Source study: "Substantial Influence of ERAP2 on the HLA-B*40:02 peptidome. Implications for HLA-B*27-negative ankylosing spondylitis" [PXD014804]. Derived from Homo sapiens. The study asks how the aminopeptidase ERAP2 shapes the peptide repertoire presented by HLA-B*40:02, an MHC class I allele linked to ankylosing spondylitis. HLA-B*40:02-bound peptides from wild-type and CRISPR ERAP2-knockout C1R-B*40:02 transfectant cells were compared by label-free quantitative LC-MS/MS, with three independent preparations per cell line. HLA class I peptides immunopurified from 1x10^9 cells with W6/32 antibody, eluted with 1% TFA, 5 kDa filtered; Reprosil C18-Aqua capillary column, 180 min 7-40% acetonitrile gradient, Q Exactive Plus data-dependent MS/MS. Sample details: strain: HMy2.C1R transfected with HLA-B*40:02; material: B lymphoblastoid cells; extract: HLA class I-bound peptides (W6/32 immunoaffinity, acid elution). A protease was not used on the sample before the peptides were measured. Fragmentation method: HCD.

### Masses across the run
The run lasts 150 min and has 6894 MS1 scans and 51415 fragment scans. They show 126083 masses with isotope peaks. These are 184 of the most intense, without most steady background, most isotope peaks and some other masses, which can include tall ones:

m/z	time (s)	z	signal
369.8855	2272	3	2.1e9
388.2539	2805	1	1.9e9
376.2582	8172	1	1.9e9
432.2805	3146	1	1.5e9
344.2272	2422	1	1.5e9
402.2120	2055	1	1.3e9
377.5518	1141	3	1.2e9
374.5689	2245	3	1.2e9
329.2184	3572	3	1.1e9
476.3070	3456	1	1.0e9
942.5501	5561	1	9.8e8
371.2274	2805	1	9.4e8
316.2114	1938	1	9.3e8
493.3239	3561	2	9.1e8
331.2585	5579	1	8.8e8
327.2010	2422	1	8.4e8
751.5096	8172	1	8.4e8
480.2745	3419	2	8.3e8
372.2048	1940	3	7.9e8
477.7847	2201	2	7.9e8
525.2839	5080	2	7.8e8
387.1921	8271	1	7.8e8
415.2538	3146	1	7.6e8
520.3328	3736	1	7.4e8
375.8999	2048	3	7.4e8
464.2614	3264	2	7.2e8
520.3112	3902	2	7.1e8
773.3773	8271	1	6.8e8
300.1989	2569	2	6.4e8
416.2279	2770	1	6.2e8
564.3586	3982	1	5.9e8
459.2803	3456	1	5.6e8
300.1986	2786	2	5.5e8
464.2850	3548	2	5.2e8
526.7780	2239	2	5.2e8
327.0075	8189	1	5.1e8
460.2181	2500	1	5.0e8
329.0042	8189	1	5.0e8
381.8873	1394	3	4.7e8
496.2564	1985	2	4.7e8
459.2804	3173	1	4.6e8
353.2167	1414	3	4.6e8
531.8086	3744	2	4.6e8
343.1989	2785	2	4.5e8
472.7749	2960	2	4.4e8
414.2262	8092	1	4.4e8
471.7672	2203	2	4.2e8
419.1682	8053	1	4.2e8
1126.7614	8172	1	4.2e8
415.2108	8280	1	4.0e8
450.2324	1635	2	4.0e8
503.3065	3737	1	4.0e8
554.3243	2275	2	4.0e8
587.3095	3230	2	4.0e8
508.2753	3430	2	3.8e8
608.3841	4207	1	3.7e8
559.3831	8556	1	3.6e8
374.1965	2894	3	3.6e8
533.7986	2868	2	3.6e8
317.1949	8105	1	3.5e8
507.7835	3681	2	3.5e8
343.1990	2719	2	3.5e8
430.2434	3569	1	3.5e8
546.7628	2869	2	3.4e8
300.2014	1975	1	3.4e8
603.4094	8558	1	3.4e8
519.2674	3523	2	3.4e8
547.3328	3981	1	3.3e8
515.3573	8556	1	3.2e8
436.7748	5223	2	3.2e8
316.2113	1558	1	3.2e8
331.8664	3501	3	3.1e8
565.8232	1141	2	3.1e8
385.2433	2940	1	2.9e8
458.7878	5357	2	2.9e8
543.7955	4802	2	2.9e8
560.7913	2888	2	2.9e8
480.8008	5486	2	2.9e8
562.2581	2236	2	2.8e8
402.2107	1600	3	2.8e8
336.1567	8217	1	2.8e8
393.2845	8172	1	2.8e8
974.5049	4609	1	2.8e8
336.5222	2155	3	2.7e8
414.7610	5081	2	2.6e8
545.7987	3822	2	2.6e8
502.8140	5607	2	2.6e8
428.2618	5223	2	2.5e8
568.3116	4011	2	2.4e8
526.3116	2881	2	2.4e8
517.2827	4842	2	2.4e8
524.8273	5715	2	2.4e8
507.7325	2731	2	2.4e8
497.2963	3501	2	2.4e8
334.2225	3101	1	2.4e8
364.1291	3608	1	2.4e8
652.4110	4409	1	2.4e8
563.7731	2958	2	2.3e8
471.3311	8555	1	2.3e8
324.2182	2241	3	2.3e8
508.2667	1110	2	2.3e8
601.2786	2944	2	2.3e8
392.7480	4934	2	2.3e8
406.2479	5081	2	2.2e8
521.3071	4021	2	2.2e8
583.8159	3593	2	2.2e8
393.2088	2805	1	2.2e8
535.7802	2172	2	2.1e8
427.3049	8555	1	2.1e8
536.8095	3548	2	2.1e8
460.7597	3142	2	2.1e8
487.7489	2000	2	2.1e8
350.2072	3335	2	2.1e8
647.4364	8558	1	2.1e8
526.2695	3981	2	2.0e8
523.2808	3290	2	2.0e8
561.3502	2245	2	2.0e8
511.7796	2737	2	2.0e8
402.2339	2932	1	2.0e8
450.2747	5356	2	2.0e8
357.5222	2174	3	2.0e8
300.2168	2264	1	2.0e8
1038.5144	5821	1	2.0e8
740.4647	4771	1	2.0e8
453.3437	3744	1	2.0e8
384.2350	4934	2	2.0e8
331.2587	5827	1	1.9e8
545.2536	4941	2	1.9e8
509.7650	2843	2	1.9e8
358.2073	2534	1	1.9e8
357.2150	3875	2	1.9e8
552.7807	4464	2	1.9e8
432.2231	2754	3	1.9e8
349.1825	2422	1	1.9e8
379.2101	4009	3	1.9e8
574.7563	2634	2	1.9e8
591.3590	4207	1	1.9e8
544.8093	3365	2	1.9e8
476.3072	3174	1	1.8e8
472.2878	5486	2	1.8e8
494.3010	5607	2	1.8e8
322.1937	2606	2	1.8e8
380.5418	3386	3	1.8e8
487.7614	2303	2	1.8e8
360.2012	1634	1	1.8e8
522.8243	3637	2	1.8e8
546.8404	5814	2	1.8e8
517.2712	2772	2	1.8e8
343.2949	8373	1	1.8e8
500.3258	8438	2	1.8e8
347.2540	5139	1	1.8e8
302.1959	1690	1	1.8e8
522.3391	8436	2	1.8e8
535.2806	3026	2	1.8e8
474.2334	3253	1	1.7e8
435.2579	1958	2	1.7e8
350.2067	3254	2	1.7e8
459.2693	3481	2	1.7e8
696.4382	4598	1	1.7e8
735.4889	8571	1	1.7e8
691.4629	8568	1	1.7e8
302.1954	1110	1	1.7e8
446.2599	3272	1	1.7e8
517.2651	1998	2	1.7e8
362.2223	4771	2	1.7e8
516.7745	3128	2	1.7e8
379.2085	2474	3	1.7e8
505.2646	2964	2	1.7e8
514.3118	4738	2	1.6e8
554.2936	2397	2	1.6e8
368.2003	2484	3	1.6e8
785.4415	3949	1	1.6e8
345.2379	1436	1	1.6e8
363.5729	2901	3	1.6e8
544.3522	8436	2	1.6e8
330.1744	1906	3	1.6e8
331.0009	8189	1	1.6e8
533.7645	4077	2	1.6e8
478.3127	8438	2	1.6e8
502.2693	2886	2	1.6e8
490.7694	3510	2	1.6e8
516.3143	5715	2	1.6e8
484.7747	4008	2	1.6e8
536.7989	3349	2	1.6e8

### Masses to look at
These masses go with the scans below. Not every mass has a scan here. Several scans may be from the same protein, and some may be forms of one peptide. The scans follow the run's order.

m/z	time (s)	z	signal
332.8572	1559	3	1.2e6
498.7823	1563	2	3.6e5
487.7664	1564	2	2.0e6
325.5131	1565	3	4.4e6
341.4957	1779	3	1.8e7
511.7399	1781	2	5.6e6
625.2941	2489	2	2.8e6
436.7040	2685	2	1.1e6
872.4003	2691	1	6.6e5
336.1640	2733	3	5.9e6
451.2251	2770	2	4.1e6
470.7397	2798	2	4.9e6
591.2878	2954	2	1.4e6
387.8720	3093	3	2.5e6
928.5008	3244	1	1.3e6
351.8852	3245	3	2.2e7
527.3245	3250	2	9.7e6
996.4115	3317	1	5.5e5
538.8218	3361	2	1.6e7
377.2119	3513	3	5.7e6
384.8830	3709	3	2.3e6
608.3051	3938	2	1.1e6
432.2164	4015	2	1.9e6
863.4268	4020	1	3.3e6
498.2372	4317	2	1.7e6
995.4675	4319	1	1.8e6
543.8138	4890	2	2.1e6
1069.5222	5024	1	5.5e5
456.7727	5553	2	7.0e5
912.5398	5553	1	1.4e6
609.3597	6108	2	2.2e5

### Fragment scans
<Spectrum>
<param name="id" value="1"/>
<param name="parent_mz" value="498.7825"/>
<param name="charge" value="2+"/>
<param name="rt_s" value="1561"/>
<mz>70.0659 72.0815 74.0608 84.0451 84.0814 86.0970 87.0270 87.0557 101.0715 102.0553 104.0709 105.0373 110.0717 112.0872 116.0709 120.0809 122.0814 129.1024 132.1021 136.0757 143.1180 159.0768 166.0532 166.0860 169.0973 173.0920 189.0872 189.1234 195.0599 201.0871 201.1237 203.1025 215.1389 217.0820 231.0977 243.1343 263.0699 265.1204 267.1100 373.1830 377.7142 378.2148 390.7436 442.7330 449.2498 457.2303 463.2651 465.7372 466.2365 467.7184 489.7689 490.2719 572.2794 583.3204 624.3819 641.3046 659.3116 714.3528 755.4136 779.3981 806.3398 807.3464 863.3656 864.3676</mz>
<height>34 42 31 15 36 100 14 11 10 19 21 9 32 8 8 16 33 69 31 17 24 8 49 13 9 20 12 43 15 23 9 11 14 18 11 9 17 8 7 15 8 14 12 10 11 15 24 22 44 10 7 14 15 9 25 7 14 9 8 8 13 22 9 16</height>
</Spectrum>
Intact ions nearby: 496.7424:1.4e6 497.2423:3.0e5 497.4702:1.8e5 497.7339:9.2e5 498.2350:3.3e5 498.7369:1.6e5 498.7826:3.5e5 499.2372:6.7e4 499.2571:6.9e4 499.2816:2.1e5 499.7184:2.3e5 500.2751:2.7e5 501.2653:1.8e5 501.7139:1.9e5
Proposed sequence: SERPLPRAA (highly likely)
Protein: Sterol regulatory element-binding protein 1 (SREBF1, P36956)
Peaks accounted for: 70.07 = immonium P; 84.05 = immonium E-18; 86.10 = immonium L/I; 102.06 = immonium E; 112.09 = immonium R-17; 189.09 = a2; 217.08 = b2; 373.18 = b3; 390.74 = y7^2; 490.27 = p-17^2; 583.32 = b5; 624.38 = y6

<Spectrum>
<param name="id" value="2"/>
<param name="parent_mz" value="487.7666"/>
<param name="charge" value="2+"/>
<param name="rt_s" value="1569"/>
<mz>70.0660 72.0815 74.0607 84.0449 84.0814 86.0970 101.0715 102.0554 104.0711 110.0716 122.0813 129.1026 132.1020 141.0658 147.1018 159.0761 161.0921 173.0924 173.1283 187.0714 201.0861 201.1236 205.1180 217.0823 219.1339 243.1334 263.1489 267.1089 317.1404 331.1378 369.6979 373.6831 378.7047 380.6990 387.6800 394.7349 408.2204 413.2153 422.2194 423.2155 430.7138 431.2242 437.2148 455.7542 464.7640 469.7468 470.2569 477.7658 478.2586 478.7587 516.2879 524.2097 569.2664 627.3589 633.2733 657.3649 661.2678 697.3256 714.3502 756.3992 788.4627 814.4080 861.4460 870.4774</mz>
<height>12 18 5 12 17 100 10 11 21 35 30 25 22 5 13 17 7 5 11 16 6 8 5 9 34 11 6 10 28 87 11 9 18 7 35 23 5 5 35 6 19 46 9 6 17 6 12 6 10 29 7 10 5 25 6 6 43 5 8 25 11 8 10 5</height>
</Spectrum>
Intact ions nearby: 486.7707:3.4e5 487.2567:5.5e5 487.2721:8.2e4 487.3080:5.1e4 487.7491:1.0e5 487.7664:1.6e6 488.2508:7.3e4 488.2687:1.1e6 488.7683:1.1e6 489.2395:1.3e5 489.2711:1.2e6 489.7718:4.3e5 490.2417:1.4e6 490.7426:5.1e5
Proposed sequence: GEGRVKESI (almost certain)
Protein: Filamin-A (FLNA, P21333) (or a close relative)
Peaks accounted for: 72.08 = immonium V; 84.04 = immonium E-18; 84.08 = immonium K-17; 86.10 = immonium L/I; 102.06 = immonium E; 132.10 = y1; 159.08 = a2; 187.07 = b2; 201.12 = y2-18; 219.13 = y2; 369.70 = b7-18^2; 378.70 = b7^2; 394.73 = y7^2; 413.22 = b8-18^2; 422.22 = b8^2; 478.76 = p-18^2; 627.36 = b6; 756.40 = b7; 788.46 = y7

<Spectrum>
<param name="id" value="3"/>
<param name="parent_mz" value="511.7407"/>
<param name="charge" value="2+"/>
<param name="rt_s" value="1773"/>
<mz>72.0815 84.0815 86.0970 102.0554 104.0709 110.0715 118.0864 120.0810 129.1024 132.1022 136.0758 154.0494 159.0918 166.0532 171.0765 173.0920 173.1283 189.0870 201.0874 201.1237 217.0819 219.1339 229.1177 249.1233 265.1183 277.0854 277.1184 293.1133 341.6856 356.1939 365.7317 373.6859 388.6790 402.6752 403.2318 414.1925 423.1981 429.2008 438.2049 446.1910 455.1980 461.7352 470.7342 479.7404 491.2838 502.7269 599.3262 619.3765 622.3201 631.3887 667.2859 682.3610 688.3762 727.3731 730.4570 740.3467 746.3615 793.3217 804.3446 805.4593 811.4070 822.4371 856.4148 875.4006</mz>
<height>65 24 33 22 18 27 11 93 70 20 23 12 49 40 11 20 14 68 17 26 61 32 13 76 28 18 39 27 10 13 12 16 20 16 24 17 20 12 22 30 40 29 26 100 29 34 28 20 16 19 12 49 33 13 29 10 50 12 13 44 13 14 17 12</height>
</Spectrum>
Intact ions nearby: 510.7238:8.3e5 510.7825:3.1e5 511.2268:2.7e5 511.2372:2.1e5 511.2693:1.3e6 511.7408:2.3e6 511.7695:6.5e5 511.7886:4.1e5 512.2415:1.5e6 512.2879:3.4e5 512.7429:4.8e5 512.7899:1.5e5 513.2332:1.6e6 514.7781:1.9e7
Proposed sequence: FEM[Oxidation]SRHSL (almost certain)
Protein: HLA class II histocompatibility antigen gamma chain (CD74, P04233)
Peaks accounted for: 86.10 = immonium L/I; 102.06 = immonium E; 110.07 = immonium H; 120.08 = immonium F; 132.10 = y1; 201.12 = y2-18; 219.13 = y2; 249.12 = a2; 277.12 = b2; 341.69 = y6-64^2; 356.19 = y3; 373.69 = y6^2; 402.68 = b6^2; 429.20 = y7-18^2; 438.20 = y7^2; 446.19 = b7^2; 479.74 = p-64^2; 599.33 = y5; 667.29 = b5; 682.36 = y6-64; 740.35 = b6-64; 746.36 = y6; 804.34 = b6; 811.41 = y7-64; 875.40 = y7

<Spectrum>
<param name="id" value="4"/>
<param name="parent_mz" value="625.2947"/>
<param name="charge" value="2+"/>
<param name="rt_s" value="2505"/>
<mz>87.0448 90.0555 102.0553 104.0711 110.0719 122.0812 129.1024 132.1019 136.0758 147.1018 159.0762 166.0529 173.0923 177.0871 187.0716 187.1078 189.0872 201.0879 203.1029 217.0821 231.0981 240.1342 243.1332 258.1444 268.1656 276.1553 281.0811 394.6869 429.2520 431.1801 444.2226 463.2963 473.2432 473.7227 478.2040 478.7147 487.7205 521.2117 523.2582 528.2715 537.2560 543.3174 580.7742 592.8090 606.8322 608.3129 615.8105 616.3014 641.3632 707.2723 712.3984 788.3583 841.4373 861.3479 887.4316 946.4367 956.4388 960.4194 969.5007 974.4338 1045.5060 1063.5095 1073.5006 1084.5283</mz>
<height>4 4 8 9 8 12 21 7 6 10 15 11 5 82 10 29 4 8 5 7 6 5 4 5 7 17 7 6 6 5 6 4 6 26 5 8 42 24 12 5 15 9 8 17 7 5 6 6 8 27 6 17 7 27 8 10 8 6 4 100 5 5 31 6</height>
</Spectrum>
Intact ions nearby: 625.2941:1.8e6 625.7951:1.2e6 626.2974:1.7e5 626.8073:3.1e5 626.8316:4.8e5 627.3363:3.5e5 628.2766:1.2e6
Proposed sequence: GEPGHGGDPGLVSA (almost certain)
Protein: Filamin-A (FLNA, P21333)
Peaks accounted for: 90.06 = y1; 102.06 = immonium E; 110.07 = immonium H; 159.08 = a2; 177.09 = y2; 187.07 = b2; 187.11 = int(VS); 258.14 = y3-18; 268.17 = int(PGL); 276.16 = y3; 431.18 = b10^2; 478.20 = b5; 478.71 = b11-18^2; 487.72 = b11^2; 521.21 = int(PGHGGD); 523.26 = y12-18^2; 537.26 = b12^2; 543.32 = y6; 580.77 = b13^2; 707.27 = b8; 861.35 = b10; 946.44 = a11; 974.43 = b11; 1045.51 = y12-18; 1063.51 = y12; 1073.50 = b12
Probable co-eluting peptide: REIEIAEQDM[Oxidation] [z=2] - 166.05 = y1; 281.08 = y2; 641.36 = b5; 712.40 = b6; 841.44 = b7; 969.50 = b8; 1084.53 = b9

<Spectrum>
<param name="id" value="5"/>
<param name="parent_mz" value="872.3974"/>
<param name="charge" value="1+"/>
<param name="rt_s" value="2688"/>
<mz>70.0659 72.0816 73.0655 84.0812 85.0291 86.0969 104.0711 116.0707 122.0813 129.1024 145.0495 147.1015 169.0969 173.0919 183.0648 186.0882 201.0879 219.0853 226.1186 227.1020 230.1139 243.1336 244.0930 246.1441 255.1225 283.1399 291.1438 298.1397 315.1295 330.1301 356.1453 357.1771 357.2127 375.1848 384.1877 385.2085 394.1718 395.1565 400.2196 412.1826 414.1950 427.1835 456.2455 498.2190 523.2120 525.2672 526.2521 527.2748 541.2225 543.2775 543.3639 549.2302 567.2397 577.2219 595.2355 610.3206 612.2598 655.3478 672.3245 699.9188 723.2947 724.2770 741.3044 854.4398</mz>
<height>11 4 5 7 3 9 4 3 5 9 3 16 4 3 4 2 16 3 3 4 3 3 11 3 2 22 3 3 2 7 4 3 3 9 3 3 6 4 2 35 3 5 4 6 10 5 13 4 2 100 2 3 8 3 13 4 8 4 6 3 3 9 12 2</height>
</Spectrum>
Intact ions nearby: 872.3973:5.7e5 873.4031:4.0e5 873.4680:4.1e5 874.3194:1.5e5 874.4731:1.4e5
Proposed sequence: AEEPANEL (almost certain)
Protein: 5'-3' exonuclease PLD3 (PLD3, Q8IV08)
Peaks accounted for: 70.07 = immonium P; 86.10 = immonium L/I; 169.10 = int(PA); 173.09 = a2; 186.09 = int(AN); 201.09 = b2; 227.10 = int(EP); 243.13 = y2-18; 244.09 = int(NE); 283.14 = int(PAN); 298.14 = int(EPA); 315.13 = int(ANE); 330.13 = b3; 356.15 = int(EEP); 357.18 = y3-18; 375.18 = y3; 412.18 = int(EPAN); 427.18 = b4; 498.22 = b5; 525.27 = y5-18; 526.25 = y5-17; 543.28 = y5; 595.24 = b6-17; 612.26 = b6; 672.32 = y6; 723.29 = b7-18; 724.28 = b7-17; 741.30 = b7

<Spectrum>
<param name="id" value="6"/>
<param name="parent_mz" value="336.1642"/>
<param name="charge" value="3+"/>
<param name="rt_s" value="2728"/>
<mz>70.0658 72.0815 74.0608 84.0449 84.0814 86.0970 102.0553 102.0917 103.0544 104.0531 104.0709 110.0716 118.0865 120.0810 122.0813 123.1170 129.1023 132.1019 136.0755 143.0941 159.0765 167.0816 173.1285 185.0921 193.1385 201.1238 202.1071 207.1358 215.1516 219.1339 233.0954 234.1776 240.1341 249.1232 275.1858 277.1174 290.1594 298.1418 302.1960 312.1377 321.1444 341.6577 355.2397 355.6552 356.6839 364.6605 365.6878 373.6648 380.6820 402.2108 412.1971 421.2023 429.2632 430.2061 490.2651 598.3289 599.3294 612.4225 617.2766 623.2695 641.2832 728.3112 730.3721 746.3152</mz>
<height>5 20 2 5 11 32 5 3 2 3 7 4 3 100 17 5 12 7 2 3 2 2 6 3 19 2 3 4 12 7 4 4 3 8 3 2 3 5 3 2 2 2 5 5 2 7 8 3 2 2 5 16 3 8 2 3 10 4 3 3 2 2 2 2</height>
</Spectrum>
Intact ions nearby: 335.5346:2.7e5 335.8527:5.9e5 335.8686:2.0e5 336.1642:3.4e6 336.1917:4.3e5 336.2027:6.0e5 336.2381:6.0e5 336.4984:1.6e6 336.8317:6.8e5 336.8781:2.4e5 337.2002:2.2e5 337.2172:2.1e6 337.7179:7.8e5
Against scan 3, the neutral mass is about 16.00 Da lighter. The peaks in common include that scan's b2, y1, y2 and y5. Moved by the same mass, divided by the ion's charge: scan 3's y6 to 730.37, y6^2 to 365.69, y7^2 to 430.21.
Proposed sequence: FEMSRHSL (almost certain)
Protein: HLA class II histocompatibility antigen gamma chain (CD74, P04233)
Peaks accounted for: 84.04 = immonium E-18; 86.10 = immonium L/I; 102.06 = immonium E; 104.05 = immonium M; 110.07 = immonium H; 120.08 = immonium F; 132.10 = y1; 201.12 = y2-18; 219.13 = y2; 249.12 = a2; 277.12 = b2; 356.68 = y6-18^2; 365.69 = y6^2; 421.20 = y7-18^2; 430.21 = y7^2; 599.33 = y5; 730.37 = y6

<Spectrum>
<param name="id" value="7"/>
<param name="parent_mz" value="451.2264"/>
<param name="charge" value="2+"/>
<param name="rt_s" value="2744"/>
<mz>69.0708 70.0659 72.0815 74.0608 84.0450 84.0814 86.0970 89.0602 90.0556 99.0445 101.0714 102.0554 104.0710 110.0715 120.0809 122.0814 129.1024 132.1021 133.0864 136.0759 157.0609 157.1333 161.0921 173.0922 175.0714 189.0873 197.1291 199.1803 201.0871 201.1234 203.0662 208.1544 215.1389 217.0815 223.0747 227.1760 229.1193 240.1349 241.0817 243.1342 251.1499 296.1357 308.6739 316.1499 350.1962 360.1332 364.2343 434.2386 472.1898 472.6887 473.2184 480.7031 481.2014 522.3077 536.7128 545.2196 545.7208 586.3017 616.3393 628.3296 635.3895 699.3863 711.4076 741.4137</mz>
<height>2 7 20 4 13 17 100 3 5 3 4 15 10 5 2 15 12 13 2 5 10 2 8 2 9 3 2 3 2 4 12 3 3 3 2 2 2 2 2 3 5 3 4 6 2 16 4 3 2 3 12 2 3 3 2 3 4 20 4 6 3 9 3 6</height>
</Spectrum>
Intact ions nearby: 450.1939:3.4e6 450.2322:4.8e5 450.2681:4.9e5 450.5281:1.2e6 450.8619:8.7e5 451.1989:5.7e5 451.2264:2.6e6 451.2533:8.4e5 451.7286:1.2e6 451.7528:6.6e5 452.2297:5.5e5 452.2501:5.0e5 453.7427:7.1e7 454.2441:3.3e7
Proposed sequence: SDILIHGM[Oxidation] (almost certain)
Protein: DIS3-like exonuclease 1 (DIS3L, Q8TF46)
Peaks accounted for: 86.10 = immonium L/I; 102.06 = y1-64; 110.07 = immonium H; 175.07 = a2; 199.18 = int(IL-28); 201.12 = int(DI-28); 203.07 = b2; 223.07 = y2; 227.18 = int(IL); 229.12 = int(DI); 251.15 = int(IH); 296.14 = y3-64; 316.15 = b3; 350.20 = y6^2; 360.13 = y3; 364.23 = int(LIH); 473.22 = y4; 586.30 = y5; 635.39 = y6-64; 699.39 = y6

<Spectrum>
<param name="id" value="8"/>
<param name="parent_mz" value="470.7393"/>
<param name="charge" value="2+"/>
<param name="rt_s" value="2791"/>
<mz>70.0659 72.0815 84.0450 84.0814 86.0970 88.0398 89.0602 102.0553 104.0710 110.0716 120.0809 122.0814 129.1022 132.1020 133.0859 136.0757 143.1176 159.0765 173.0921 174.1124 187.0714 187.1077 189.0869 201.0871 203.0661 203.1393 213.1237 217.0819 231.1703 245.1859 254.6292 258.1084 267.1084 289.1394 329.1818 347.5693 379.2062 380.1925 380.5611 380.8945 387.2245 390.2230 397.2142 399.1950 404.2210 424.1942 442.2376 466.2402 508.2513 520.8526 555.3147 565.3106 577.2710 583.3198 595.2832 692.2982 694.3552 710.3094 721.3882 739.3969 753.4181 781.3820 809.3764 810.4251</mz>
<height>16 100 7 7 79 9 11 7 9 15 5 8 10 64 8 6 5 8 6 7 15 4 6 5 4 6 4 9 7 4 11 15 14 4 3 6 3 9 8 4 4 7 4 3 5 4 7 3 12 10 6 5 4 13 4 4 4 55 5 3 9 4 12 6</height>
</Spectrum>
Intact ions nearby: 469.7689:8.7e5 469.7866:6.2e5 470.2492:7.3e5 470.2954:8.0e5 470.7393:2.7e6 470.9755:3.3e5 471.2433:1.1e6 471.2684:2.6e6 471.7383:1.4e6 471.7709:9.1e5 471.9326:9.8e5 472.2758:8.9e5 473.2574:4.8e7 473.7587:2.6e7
Proposed sequence: no confident match

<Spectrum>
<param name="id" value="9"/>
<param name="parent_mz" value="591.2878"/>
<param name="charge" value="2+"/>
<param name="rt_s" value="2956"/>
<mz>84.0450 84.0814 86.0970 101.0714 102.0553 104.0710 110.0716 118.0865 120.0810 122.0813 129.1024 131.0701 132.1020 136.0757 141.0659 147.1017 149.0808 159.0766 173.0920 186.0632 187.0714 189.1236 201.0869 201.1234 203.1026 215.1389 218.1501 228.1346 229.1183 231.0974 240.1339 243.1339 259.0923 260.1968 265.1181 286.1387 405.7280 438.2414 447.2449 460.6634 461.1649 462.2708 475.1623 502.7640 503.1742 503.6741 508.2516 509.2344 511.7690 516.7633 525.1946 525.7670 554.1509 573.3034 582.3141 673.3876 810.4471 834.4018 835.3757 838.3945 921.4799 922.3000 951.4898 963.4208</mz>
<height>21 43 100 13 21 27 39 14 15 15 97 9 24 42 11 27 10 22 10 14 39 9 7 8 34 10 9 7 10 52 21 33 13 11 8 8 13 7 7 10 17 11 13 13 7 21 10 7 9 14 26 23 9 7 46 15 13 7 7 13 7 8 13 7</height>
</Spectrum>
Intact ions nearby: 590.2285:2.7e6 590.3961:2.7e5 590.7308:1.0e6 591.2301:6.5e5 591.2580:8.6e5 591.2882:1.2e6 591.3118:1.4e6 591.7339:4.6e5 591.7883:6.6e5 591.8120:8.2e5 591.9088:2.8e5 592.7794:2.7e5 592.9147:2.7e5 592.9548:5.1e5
Proposed sequence: TEIDQDKYAV (highly likely)
Protein: Filamin-A (FLNA, P21333)
Peaks accounted for: 84.05 = immonium E-18; 84.08 = immonium K-17; 86.10 = immonium L/I; 101.07 = immonium Q; 102.06 = immonium E; 118.09 = y1; 136.08 = immonium Y; 189.12 = y2; 203.10 = a2; 231.10 = b2; 462.27 = y4-18; 838.39 = y7

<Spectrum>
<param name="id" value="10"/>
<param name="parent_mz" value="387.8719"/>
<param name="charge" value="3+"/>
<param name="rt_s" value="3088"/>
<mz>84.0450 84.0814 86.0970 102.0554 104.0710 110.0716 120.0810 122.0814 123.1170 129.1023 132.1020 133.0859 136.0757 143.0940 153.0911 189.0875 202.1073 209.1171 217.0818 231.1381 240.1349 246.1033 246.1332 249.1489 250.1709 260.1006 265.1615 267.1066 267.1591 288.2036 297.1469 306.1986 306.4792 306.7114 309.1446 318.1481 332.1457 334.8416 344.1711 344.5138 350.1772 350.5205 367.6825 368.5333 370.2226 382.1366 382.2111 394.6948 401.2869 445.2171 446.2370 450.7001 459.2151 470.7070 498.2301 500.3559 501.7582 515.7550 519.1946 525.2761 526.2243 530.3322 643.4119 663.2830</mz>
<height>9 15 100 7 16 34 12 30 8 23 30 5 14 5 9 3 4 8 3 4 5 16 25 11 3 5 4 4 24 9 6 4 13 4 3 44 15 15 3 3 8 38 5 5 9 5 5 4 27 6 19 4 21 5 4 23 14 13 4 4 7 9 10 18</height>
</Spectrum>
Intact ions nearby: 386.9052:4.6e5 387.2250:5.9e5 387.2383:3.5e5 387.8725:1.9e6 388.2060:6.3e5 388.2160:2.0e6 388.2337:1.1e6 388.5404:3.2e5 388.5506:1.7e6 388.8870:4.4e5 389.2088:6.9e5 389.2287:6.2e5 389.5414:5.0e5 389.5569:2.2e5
Proposed sequence: HEDHLRELL (almost certain)
Protein: Myosin regulatory light polypeptide 9 (MYL9, P24844)
Peaks accounted for: 84.05 = immonium E-18; 86.10 = immonium L/I; 102.06 = immonium E; 110.07 = immonium H; 132.10 = y1; 260.10 = b4^2; 267.11 = b2; 382.14 = b3; 394.69 = b6^2; 450.70 = b7-17^2; 459.22 = b7^2; 515.76 = b8^2; 519.19 = b4; 530.33 = y4; 643.41 = y5

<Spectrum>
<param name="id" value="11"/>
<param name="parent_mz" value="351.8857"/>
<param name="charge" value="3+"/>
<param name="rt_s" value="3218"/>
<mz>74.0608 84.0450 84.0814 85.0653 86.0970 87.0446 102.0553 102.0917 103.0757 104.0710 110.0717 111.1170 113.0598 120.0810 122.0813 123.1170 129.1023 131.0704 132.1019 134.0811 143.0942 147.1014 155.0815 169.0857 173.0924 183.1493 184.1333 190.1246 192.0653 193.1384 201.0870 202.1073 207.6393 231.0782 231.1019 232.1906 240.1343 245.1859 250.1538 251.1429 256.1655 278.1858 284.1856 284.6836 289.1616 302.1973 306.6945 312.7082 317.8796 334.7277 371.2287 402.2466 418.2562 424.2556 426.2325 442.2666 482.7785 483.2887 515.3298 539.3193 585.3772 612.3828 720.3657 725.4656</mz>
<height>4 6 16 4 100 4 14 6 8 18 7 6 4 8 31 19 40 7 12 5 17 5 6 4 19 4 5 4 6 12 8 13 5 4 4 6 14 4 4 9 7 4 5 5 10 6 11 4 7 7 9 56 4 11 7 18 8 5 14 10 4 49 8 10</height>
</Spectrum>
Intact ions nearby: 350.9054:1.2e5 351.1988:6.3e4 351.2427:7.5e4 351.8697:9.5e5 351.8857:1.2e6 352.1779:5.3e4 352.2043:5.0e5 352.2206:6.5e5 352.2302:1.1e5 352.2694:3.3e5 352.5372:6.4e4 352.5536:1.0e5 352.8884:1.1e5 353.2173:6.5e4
Proposed sequence: AEKLPINRL (almost certain)
Protein: Sterol regulatory element-binding protein 1 (SREBF1, P36956)
Peaks accounted for: 84.05 = immonium E-18; 84.08 = immonium K-17; 86.10 = immonium L/I; 102.06 = immonium E; 132.10 = y1; 173.09 = a2; 201.09 = b2; 306.69 = y5^2; 371.23 = int(EKL); 402.25 = y3; 424.26 = b4-18; 442.27 = b4; 483.29 = y8-17^2; 515.33 = y4; 539.32 = b5; 612.38 = y5; 725.47 = y6

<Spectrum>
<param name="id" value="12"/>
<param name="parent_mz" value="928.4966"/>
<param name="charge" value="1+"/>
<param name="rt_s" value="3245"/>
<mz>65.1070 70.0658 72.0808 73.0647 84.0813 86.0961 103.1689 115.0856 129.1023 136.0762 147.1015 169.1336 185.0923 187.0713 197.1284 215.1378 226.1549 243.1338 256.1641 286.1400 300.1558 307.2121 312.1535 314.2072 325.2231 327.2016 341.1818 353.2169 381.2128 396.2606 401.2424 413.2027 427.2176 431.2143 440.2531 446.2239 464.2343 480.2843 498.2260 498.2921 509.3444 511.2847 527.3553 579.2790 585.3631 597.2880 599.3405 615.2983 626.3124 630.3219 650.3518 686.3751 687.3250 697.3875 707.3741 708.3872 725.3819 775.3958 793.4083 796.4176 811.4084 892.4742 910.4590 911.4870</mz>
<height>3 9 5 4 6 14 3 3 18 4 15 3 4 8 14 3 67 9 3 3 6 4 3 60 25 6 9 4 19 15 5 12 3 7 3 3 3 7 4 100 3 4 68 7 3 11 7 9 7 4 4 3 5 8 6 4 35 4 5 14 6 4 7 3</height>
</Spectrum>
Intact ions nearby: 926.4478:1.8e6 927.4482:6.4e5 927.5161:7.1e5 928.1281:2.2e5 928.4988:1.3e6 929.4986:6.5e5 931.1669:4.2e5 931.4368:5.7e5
Proposed sequence: LESTPSPVV (almost certain)
Protein: Choline kinase alpha (CHKA, P35790) (or a close relative)
Peaks accounted for: 70.07 = immonium P; 72.08 = immonium V; 86.10 = immonium L/I; 215.14 = a2; 243.13 = b2; 314.21 = y3; 381.21 = int(PSPV); 401.24 = y4; 413.20 = b4-18; 431.21 = b4; 480.28 = y5-18; 498.29 = y5; 597.29 = b6-18; 599.34 = y6; 615.30 = b6; 686.38 = y7; 793.41 = b8-18
Probable co-eluting peptide: GEVDPKVAL [z=1] - 187.07 = b2; 286.14 = b3; 527.36 = y5; 626.31 = b6; 725.38 = b7; 796.42 = b8

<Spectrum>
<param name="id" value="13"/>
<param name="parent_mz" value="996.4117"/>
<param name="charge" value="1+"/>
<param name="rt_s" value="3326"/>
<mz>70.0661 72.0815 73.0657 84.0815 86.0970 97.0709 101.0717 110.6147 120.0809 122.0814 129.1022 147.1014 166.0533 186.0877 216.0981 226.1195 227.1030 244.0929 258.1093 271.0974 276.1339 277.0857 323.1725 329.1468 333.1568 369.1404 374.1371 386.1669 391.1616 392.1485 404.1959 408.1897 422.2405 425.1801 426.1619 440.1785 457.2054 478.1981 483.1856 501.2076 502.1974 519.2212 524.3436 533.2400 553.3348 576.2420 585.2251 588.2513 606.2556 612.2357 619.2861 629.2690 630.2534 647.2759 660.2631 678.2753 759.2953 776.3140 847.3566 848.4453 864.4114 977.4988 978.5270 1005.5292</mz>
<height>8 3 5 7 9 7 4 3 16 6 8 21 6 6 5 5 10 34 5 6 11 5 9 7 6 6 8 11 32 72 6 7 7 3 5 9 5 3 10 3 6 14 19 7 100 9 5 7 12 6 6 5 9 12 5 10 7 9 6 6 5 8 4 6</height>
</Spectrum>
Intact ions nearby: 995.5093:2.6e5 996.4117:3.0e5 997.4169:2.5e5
Proposed sequence: NEFQGAEAM (almost certain)
Protein: Choline kinase alpha (CHKA, P35790)
Peaks accounted for: 101.07 = immonium Q; 120.08 = immonium F; 216.10 = a2; 244.09 = b2; 258.11 = int(GAE); 329.15 = int(GAEA); 333.16 = int(FQG); 386.17 = int(QGAE); 391.16 = b3; 404.20 = int(FQGA); 478.20 = y5; 501.21 = b4-18; 502.20 = b4-17; 519.22 = b4; 576.24 = b5; 588.25 = y6-18; 606.26 = y6; 619.29 = a6; 629.27 = b6-18; 630.25 = b6-17; 647.28 = b6; 759.30 = b7-17; 776.31 = b7; 847.36 = b8

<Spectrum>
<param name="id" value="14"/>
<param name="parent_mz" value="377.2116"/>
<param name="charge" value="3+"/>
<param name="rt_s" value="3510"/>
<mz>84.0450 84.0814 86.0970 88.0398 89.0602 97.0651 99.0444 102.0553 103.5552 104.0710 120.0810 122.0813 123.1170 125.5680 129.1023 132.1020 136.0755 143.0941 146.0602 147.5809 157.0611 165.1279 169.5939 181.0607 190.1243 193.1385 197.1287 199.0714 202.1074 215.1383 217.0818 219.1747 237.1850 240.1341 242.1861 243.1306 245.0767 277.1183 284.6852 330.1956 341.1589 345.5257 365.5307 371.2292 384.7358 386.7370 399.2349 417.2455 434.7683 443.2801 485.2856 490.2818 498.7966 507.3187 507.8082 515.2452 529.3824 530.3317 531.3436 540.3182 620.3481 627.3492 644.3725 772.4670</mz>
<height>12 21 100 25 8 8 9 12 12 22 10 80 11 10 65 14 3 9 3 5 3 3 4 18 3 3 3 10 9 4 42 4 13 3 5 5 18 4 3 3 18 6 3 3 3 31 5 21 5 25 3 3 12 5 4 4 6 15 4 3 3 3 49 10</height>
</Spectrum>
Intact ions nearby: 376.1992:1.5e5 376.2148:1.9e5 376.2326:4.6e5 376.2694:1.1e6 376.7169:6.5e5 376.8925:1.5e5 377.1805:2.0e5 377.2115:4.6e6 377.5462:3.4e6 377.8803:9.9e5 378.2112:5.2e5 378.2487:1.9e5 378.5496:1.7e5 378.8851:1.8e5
Proposed sequence: DEIKNLREL (almost certain)
Protein: LON peptidase N-terminal domain and RING finger protein 1 (LONRF1, Q17RB8)
Peaks accounted for: 84.05 = immonium E-18; 84.08 = immonium K-17; 86.10 = immonium L/I; 88.04 = a1; 102.06 = immonium E; 132.10 = y1; 217.08 = a2; 242.19 = int(IK); 243.13 = y2-18; 245.08 = b2; 371.23 = int(EIK); 386.74 = y6^2; 399.23 = y3-18; 417.25 = y3; 434.77 = y7-17^2; 443.28 = y7^2; 498.80 = y8-18^2; 530.33 = y4; 627.35 = y5-17; 644.37 = y5; 772.47 = y6

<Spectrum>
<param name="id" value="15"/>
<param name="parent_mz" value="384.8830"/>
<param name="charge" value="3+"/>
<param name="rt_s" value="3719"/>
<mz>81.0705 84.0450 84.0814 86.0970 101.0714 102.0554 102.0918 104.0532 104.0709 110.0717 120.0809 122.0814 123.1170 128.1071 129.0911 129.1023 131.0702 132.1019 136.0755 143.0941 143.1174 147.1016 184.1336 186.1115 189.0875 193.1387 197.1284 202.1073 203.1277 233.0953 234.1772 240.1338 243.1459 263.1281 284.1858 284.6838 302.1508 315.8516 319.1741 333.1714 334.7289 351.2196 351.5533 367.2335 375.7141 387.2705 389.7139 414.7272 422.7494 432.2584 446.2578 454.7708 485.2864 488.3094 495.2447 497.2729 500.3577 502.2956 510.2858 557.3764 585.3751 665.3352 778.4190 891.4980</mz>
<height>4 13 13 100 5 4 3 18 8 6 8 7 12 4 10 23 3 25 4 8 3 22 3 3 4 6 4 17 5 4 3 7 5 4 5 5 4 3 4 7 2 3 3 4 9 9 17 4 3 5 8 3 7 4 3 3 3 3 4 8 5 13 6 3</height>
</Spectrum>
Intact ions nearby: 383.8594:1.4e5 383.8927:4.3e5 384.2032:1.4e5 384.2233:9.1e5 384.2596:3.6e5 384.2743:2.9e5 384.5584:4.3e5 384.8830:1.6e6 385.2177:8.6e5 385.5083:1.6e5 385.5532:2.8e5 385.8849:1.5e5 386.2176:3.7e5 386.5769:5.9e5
Proposed sequence: MEKYLKEVL (less likely); or KEHKNLAEAL (less likely)
Protein: Choline kinase alpha (CHKA, P35790), if the peptide is right
Peaks accounted for (best match): 84.05 = immonium E-18; 84.08 = immonium K-17; 86.10 = immonium L/I; 102.06 = immonium E; 104.05 = immonium M; 132.10 = y1; 136.08 = immonium Y; 233.10 = a2; 333.17 = b5^2; 488.31 = y4; 502.30 = y8-18^2; 665.34 = b5

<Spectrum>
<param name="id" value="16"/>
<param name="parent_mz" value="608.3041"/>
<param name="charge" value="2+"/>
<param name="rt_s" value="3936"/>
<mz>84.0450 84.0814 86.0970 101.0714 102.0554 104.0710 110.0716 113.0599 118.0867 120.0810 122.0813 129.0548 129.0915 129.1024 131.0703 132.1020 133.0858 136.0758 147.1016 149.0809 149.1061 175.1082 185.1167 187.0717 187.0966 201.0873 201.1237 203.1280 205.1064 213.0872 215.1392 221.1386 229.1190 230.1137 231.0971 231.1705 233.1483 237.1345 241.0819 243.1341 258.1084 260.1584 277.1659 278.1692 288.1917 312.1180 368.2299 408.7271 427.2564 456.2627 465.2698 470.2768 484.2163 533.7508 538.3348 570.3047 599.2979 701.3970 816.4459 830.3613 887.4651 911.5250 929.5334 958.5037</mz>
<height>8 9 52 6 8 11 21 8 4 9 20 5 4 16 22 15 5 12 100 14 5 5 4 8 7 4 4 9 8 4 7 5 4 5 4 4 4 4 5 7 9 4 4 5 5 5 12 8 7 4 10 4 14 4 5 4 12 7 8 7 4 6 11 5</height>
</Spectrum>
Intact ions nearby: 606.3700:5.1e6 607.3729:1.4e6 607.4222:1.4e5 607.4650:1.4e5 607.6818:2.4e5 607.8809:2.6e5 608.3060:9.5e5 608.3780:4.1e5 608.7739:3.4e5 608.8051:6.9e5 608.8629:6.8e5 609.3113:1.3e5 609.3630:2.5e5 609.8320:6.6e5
Proposed sequence: QEAGEYAVHVL (almost certain)
Protein: Filamin-A (FLNA, P21333)
Peaks accounted for: 84.05 = immonium E-18; 86.10 = immonium L/I; 101.07 = a1; 102.06 = immonium E; 110.07 = immonium H; 132.10 = y1; 136.08 = immonium Y; 230.11 = a2; 231.17 = y2; 241.08 = b2-17; 258.11 = b2; 312.12 = b3-17; 368.23 = y3; 484.22 = b9-18^2; 533.75 = b10-18^2; 538.33 = y5; 599.30 = p-18^2; 701.40 = y6; 830.36 = b8-18; 887.47 = y8; 958.50 = y9

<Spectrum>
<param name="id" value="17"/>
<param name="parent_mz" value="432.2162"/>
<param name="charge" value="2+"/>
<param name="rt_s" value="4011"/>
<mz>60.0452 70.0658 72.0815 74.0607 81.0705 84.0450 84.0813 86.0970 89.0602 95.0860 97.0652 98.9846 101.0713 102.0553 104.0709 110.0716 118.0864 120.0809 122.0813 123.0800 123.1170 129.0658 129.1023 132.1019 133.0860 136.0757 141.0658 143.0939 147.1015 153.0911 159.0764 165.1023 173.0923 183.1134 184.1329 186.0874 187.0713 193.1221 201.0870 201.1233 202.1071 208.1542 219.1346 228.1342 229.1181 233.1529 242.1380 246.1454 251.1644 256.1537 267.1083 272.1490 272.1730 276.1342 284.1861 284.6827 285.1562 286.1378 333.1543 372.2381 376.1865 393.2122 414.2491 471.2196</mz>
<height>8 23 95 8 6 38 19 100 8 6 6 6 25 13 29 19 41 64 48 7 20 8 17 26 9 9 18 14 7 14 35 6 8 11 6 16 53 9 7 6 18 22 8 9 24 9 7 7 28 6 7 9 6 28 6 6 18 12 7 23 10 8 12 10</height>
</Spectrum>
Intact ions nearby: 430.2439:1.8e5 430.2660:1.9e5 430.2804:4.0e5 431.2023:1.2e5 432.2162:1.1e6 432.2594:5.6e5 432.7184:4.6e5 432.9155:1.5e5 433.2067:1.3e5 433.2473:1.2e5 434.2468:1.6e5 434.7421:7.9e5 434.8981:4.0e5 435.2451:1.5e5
Proposed sequence: GEVGQFQV (highly likely)
Protein: Filamin-A (FLNA, P21333)
Peaks accounted for: 72.08 = immonium V; 84.05 = immonium E-18; 101.07 = immonium Q; 102.06 = immonium E; 118.09 = y1; 120.08 = immonium F; 159.08 = a2; 187.07 = b2; 228.13 = y2-18; 229.12 = y2-17; 246.15 = y2; 285.16 = int(VGQ); 286.14 = b3; 333.15 = int(GQF); 376.19 = y3-17; 393.21 = y3; 471.22 = b5

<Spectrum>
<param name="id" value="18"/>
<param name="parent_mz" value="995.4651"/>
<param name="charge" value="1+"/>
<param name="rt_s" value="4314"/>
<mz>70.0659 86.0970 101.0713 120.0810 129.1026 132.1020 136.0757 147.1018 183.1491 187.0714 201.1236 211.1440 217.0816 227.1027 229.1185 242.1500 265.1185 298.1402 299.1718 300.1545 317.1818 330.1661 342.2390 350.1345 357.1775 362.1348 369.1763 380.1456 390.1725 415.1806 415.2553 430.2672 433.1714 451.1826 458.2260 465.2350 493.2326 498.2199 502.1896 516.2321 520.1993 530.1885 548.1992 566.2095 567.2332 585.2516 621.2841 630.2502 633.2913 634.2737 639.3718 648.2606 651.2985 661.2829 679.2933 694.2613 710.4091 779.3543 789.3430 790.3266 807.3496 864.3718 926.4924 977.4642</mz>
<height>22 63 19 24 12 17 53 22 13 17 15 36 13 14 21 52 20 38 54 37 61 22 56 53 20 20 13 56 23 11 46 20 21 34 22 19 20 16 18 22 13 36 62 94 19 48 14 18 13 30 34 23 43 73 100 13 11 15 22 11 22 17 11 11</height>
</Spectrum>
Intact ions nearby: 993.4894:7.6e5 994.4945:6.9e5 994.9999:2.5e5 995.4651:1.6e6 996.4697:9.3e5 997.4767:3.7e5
Proposed sequence: GEYTDIQGL (almost certain)
Protein: MORN repeat-containing protein 2 (MORN2, Q502X0)
Peaks accounted for: 86.10 = immonium L/I; 101.07 = immonium Q; 132.10 = y1; 136.08 = immonium Y; 187.07 = b2; 299.17 = y3-18; 317.18 = y3; 330.17 = int(TDI); 350.13 = b3; 357.18 = int(DIQ); 362.13 = int(YTD-18); 380.15 = int(YTD); 430.27 = y4; 433.17 = b4-18; 451.18 = b4; 458.23 = int(TDIQ); 493.23 = int(YTDI); 548.20 = b5-18; 566.21 = b5; 651.30 = a6; 661.28 = b6-18; 679.29 = b6; 779.35 = a7; 789.34 = b7-18; 790.33 = b7-17; 807.35 = b7; 864.37 = b8; 977.46 = p-18

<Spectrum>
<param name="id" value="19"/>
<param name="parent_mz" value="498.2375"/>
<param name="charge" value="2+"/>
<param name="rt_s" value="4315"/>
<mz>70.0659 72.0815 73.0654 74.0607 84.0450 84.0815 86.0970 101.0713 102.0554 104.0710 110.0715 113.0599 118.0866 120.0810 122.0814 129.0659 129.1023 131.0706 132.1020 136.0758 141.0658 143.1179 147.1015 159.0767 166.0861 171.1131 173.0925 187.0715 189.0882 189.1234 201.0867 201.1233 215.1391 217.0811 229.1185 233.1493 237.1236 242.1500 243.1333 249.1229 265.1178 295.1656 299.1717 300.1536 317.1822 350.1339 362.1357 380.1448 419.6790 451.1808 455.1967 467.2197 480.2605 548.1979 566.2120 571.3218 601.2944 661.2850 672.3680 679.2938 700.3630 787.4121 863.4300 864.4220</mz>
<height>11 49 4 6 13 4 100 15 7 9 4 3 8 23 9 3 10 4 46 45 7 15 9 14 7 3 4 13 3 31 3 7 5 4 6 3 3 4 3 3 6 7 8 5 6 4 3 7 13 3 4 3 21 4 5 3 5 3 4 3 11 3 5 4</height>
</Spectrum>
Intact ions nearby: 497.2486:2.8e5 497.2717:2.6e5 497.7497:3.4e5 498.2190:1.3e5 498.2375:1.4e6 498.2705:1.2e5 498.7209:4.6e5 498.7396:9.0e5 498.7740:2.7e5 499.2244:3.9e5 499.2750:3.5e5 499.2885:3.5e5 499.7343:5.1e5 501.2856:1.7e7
Same neutral mass as scan 18, at another charge and at about the same time. Shared peaks include scan 18's b2, b3, b4, b5, b6, y1 and y3.
Proposed sequence: GEYTDIQGL (almost certain)
Protein: MORN repeat-containing protein 2 (MORN2, Q502X0)
Peaks accounted for: 74.06 = immonium T; 84.05 = immonium E-18; 86.10 = immonium L/I; 101.07 = immonium Q; 102.06 = immonium E; 132.10 = y1; 136.08 = immonium Y; 159.08 = a2; 171.11 = y2-18; 187.07 = b2; 189.09 = int(TD-28); 189.12 = y2; 201.12 = int(DI-28); 217.08 = int(TD); 229.12 = int(DI); 237.12 = int(YT-28); 242.15 = int(IQ); 265.12 = int(YT); 299.17 = y3-18; 300.15 = y3-17; 317.18 = y3; 350.13 = b3; 362.14 = int(YTD-18); 380.14 = int(YTD); 451.18 = b4; 548.20 = b5-18; 566.21 = b5; 661.29 = b6-18; 679.29 = b6

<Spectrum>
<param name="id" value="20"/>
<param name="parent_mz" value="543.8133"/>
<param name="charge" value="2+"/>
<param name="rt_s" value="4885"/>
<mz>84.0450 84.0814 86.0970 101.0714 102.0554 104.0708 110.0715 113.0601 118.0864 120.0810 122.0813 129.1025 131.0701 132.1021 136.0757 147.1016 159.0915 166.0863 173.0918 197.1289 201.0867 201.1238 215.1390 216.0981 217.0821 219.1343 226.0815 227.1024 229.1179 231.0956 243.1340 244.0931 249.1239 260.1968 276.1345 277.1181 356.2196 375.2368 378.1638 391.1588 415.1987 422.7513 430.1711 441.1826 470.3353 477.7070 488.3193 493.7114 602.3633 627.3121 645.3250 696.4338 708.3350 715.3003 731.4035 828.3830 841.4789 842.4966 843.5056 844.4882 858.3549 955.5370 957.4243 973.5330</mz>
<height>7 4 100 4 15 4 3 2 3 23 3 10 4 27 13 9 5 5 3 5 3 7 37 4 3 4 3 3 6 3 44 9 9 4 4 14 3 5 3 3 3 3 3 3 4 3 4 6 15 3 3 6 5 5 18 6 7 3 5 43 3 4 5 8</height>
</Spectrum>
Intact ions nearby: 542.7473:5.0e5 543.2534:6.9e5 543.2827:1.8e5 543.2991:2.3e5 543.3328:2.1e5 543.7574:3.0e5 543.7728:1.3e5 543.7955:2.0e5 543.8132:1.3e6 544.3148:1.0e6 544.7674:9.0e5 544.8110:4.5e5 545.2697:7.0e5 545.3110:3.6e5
Proposed sequence: LELENLRSL (almost certain)
Protein: Choline kinase alpha (CHKA, P35790)
Peaks accounted for: 84.05 = immonium E-18; 86.10 = immonium L/I; 102.06 = immonium E; 132.10 = y1; 201.12 = y2-18; 215.14 = a2; 216.10 = int(EN-28); 219.13 = y2; 226.08 = int(EN-18); 243.13 = b2; 244.09 = int(EN); 356.22 = b3; 375.24 = y3; 422.75 = y7^2; 488.32 = y4; 602.36 = y5; 731.40 = y6; 844.49 = y7; 973.53 = y8

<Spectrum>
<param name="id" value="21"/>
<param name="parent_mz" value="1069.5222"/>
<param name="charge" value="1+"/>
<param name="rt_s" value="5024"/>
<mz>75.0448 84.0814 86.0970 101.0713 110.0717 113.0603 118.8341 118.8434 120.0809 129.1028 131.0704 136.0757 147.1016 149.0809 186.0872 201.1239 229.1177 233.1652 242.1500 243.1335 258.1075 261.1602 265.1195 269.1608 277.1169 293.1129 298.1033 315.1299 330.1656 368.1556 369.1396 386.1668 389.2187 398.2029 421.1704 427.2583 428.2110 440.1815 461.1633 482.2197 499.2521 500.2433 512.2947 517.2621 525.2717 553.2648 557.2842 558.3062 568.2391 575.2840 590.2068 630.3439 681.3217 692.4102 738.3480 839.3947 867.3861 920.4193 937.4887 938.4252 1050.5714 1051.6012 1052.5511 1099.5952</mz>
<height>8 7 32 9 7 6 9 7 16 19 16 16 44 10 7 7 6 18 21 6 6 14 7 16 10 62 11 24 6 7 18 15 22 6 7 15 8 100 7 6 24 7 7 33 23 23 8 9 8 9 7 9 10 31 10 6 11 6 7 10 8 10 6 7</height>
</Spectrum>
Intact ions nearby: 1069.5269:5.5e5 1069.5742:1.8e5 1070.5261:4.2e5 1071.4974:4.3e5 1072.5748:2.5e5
Proposed sequence: YEFIQGEAL (almost certain)
Protein: Ethanolamine kinase 1 (ETNK1, Q9HBU6)
Peaks accounted for: 86.10 = immonium L/I; 101.07 = immonium Q; 120.08 = immonium F; 136.08 = immonium Y; 186.09 = int(QG); 233.17 = int(FI-28); 242.15 = int(IQ); 258.11 = int(GEA); 261.16 = int(FI); 265.12 = a2; 277.12 = int(EF); 293.11 = b2; 315.13 = int(QGE); 386.17 = int(QGEA); 389.22 = int(FIQ); 428.21 = int(IQGE); 440.18 = b3; 499.25 = y5-18; 517.26 = y5; 525.27 = a4; 553.26 = b4; 630.34 = y6; 681.32 = b5; 738.35 = b6; 839.39 = a7; 867.39 = b7; 920.42 = b8-18; 938.43 = b8

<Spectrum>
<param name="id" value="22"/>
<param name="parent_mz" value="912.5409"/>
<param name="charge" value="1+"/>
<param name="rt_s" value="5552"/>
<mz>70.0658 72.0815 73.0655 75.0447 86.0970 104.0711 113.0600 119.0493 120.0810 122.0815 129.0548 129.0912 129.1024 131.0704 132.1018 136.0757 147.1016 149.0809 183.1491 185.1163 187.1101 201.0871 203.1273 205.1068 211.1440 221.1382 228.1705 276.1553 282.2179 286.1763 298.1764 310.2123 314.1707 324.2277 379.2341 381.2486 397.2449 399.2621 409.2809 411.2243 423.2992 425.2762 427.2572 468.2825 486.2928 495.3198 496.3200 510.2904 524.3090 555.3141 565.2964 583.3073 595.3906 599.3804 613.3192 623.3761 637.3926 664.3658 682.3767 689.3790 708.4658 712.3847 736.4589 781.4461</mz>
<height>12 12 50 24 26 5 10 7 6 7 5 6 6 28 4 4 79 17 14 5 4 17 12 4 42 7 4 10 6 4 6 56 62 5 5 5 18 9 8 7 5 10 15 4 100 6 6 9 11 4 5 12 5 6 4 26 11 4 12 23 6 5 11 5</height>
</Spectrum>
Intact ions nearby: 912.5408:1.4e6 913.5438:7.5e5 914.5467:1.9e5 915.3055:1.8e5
Proposed sequence: AELLPLVSA (almost certain)
Protein: Tubulin epsilon and delta complex protein 2 (TEDC2, Q7L2K0)
Peaks accounted for: 70.07 = immonium P; 72.08 = immonium V; 86.10 = immonium L/I; 201.09 = b2; 276.16 = y3; 286.18 = a3; 310.21 = int(PLV); 314.17 = b3; 324.23 = int(LLP); 397.24 = int(PLVS); 399.26 = a4; 423.30 = int(LPLV); 427.26 = b4; 468.28 = y5-18; 486.29 = y5; 524.31 = b5; 599.38 = y6; 637.39 = b6; 708.47 = a7; 736.46 = b7

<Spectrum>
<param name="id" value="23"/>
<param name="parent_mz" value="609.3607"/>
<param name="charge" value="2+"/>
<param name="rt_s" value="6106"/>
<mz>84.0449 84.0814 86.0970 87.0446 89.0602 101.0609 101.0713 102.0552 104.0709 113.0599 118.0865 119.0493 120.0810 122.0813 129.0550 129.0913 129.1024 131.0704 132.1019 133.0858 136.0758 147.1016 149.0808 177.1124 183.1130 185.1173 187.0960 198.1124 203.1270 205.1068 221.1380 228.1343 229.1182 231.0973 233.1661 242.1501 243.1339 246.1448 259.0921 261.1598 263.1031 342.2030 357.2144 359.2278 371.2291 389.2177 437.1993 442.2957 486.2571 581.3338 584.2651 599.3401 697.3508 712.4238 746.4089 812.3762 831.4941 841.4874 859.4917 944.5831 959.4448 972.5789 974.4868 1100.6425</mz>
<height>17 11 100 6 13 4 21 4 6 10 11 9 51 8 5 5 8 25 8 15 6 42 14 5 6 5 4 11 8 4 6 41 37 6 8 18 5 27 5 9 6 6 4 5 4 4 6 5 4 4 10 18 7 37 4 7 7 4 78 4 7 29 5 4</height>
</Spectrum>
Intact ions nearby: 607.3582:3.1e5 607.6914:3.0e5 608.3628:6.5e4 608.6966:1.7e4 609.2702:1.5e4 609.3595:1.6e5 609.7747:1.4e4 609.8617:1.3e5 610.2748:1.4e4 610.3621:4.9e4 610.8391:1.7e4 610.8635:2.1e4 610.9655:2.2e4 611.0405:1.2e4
Proposed sequence: KEVEILFIQV (almost certain)
Protein: Ethanolamine kinase 1 (ETNK1, Q9HBU6)
Peaks accounted for: 84.04 = immonium E-18; 84.08 = immonium K-17; 86.10 = immonium L/I; 101.07 = immonium Q; 102.06 = immonium E; 118.09 = y1; 120.08 = immonium F; 228.13 = y2-18; 229.12 = y2-17; 233.17 = int(LF-28); 242.15 = int(IQ); 243.13 = int(EI); 246.14 = y2; 261.16 = int(LF); 342.20 = y3-17; 357.21 = b3; 359.23 = y3; 389.22 = int(FIQ); 486.26 = b4; 581.33 = b5-18; 599.34 = b5; 712.42 = b6; 831.49 = a7; 841.49 = b7-18; 859.49 = b7; 944.58 = a8; 972.58 = b8; 1100.64 = b9

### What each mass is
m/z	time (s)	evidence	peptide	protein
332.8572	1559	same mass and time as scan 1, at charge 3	SERPLPRAA	SREBF1
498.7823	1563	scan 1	SERPLPRAA	SREBF1
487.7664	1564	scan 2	GEGRVKESI	FLNA (or a close relative)
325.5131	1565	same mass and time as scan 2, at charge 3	GEGRVKESI	FLNA (or a close relative)
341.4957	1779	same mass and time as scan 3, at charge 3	FEM[Oxidation]SRHSL	CD74
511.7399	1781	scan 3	FEM[Oxidation]SRHSL	CD74
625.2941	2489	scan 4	GEPGHGGDPGLVSA	FLNA
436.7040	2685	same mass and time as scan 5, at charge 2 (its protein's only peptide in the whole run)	AEEPANEL	PLD3 (rests on one peptide)
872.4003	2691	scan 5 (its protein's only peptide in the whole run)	AEEPANEL	PLD3 (rests on one peptide)
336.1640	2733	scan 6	FEMSRHSL	CD74
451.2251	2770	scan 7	SDILIHGM[Oxidation]	DIS3L
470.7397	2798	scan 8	not assigned	-
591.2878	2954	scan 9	TEIDQDKYAV	FLNA
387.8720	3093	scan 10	HEDHLRELL	MYL9
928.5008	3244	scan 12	LESTPSPVV	CHKA (or a close relative)
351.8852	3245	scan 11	AEKLPINRL	SREBF1
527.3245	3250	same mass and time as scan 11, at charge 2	AEKLPINRL	SREBF1
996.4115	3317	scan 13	NEFQGAEAM	CHKA
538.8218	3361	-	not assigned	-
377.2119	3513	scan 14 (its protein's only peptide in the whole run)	DEIKNLREL	LONRF1 (rests on one peptide)
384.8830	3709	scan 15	MEKYLKEVL (only a guess)	CHKA, if the peptide is right
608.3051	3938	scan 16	QEAGEYAVHVL	FLNA
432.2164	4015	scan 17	GEVGQFQV	FLNA
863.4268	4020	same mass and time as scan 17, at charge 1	GEVGQFQV	FLNA
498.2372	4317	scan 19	GEYTDIQGL	MORN2
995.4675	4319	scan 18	GEYTDIQGL	MORN2
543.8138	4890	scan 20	LELENLRSL	CHKA
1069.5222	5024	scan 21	YEFIQGEAL	ETNK1
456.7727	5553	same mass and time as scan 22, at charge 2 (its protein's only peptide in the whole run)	AELLPLVSA	TEDC2 (rests on one peptide)
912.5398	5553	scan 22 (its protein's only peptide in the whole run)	AELLPLVSA	TEDC2 (rests on one peptide)
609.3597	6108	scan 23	KEVEILFIQV	ETNK1

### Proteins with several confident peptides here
- Scans 1 and 11: 2 peptides of Sterol regulatory element-binding protein 1 (SREBF1, P36956). These scans cover residues 300-308 and 911-919 of its 1147 residues.
- Scans 2, 4, 9, 16 and 17: 5 peptides of Filamin-A (FLNA, P21333). These scans cover residues 638-648, 1176-1183, 2136-2144, 2381-2390 and 2421-2434 of its 2647 residues. 1 of the peptides could also come from a close relative.
- Scans 12, 13 and 20: 3 peptides of Choline kinase alpha (CHKA, P35790). These scans cover residues 169-177 and 284-301 of its 457 residues. 1 of the peptides could also come from a close relative. Scan 15 may belong here too.
- Scans 21 and 23: 2 peptides of Ethanolamine kinase 1 (ETNK1, Q9HBU6). These scans cover residues 208-216 and 390-399 of its 452 residues.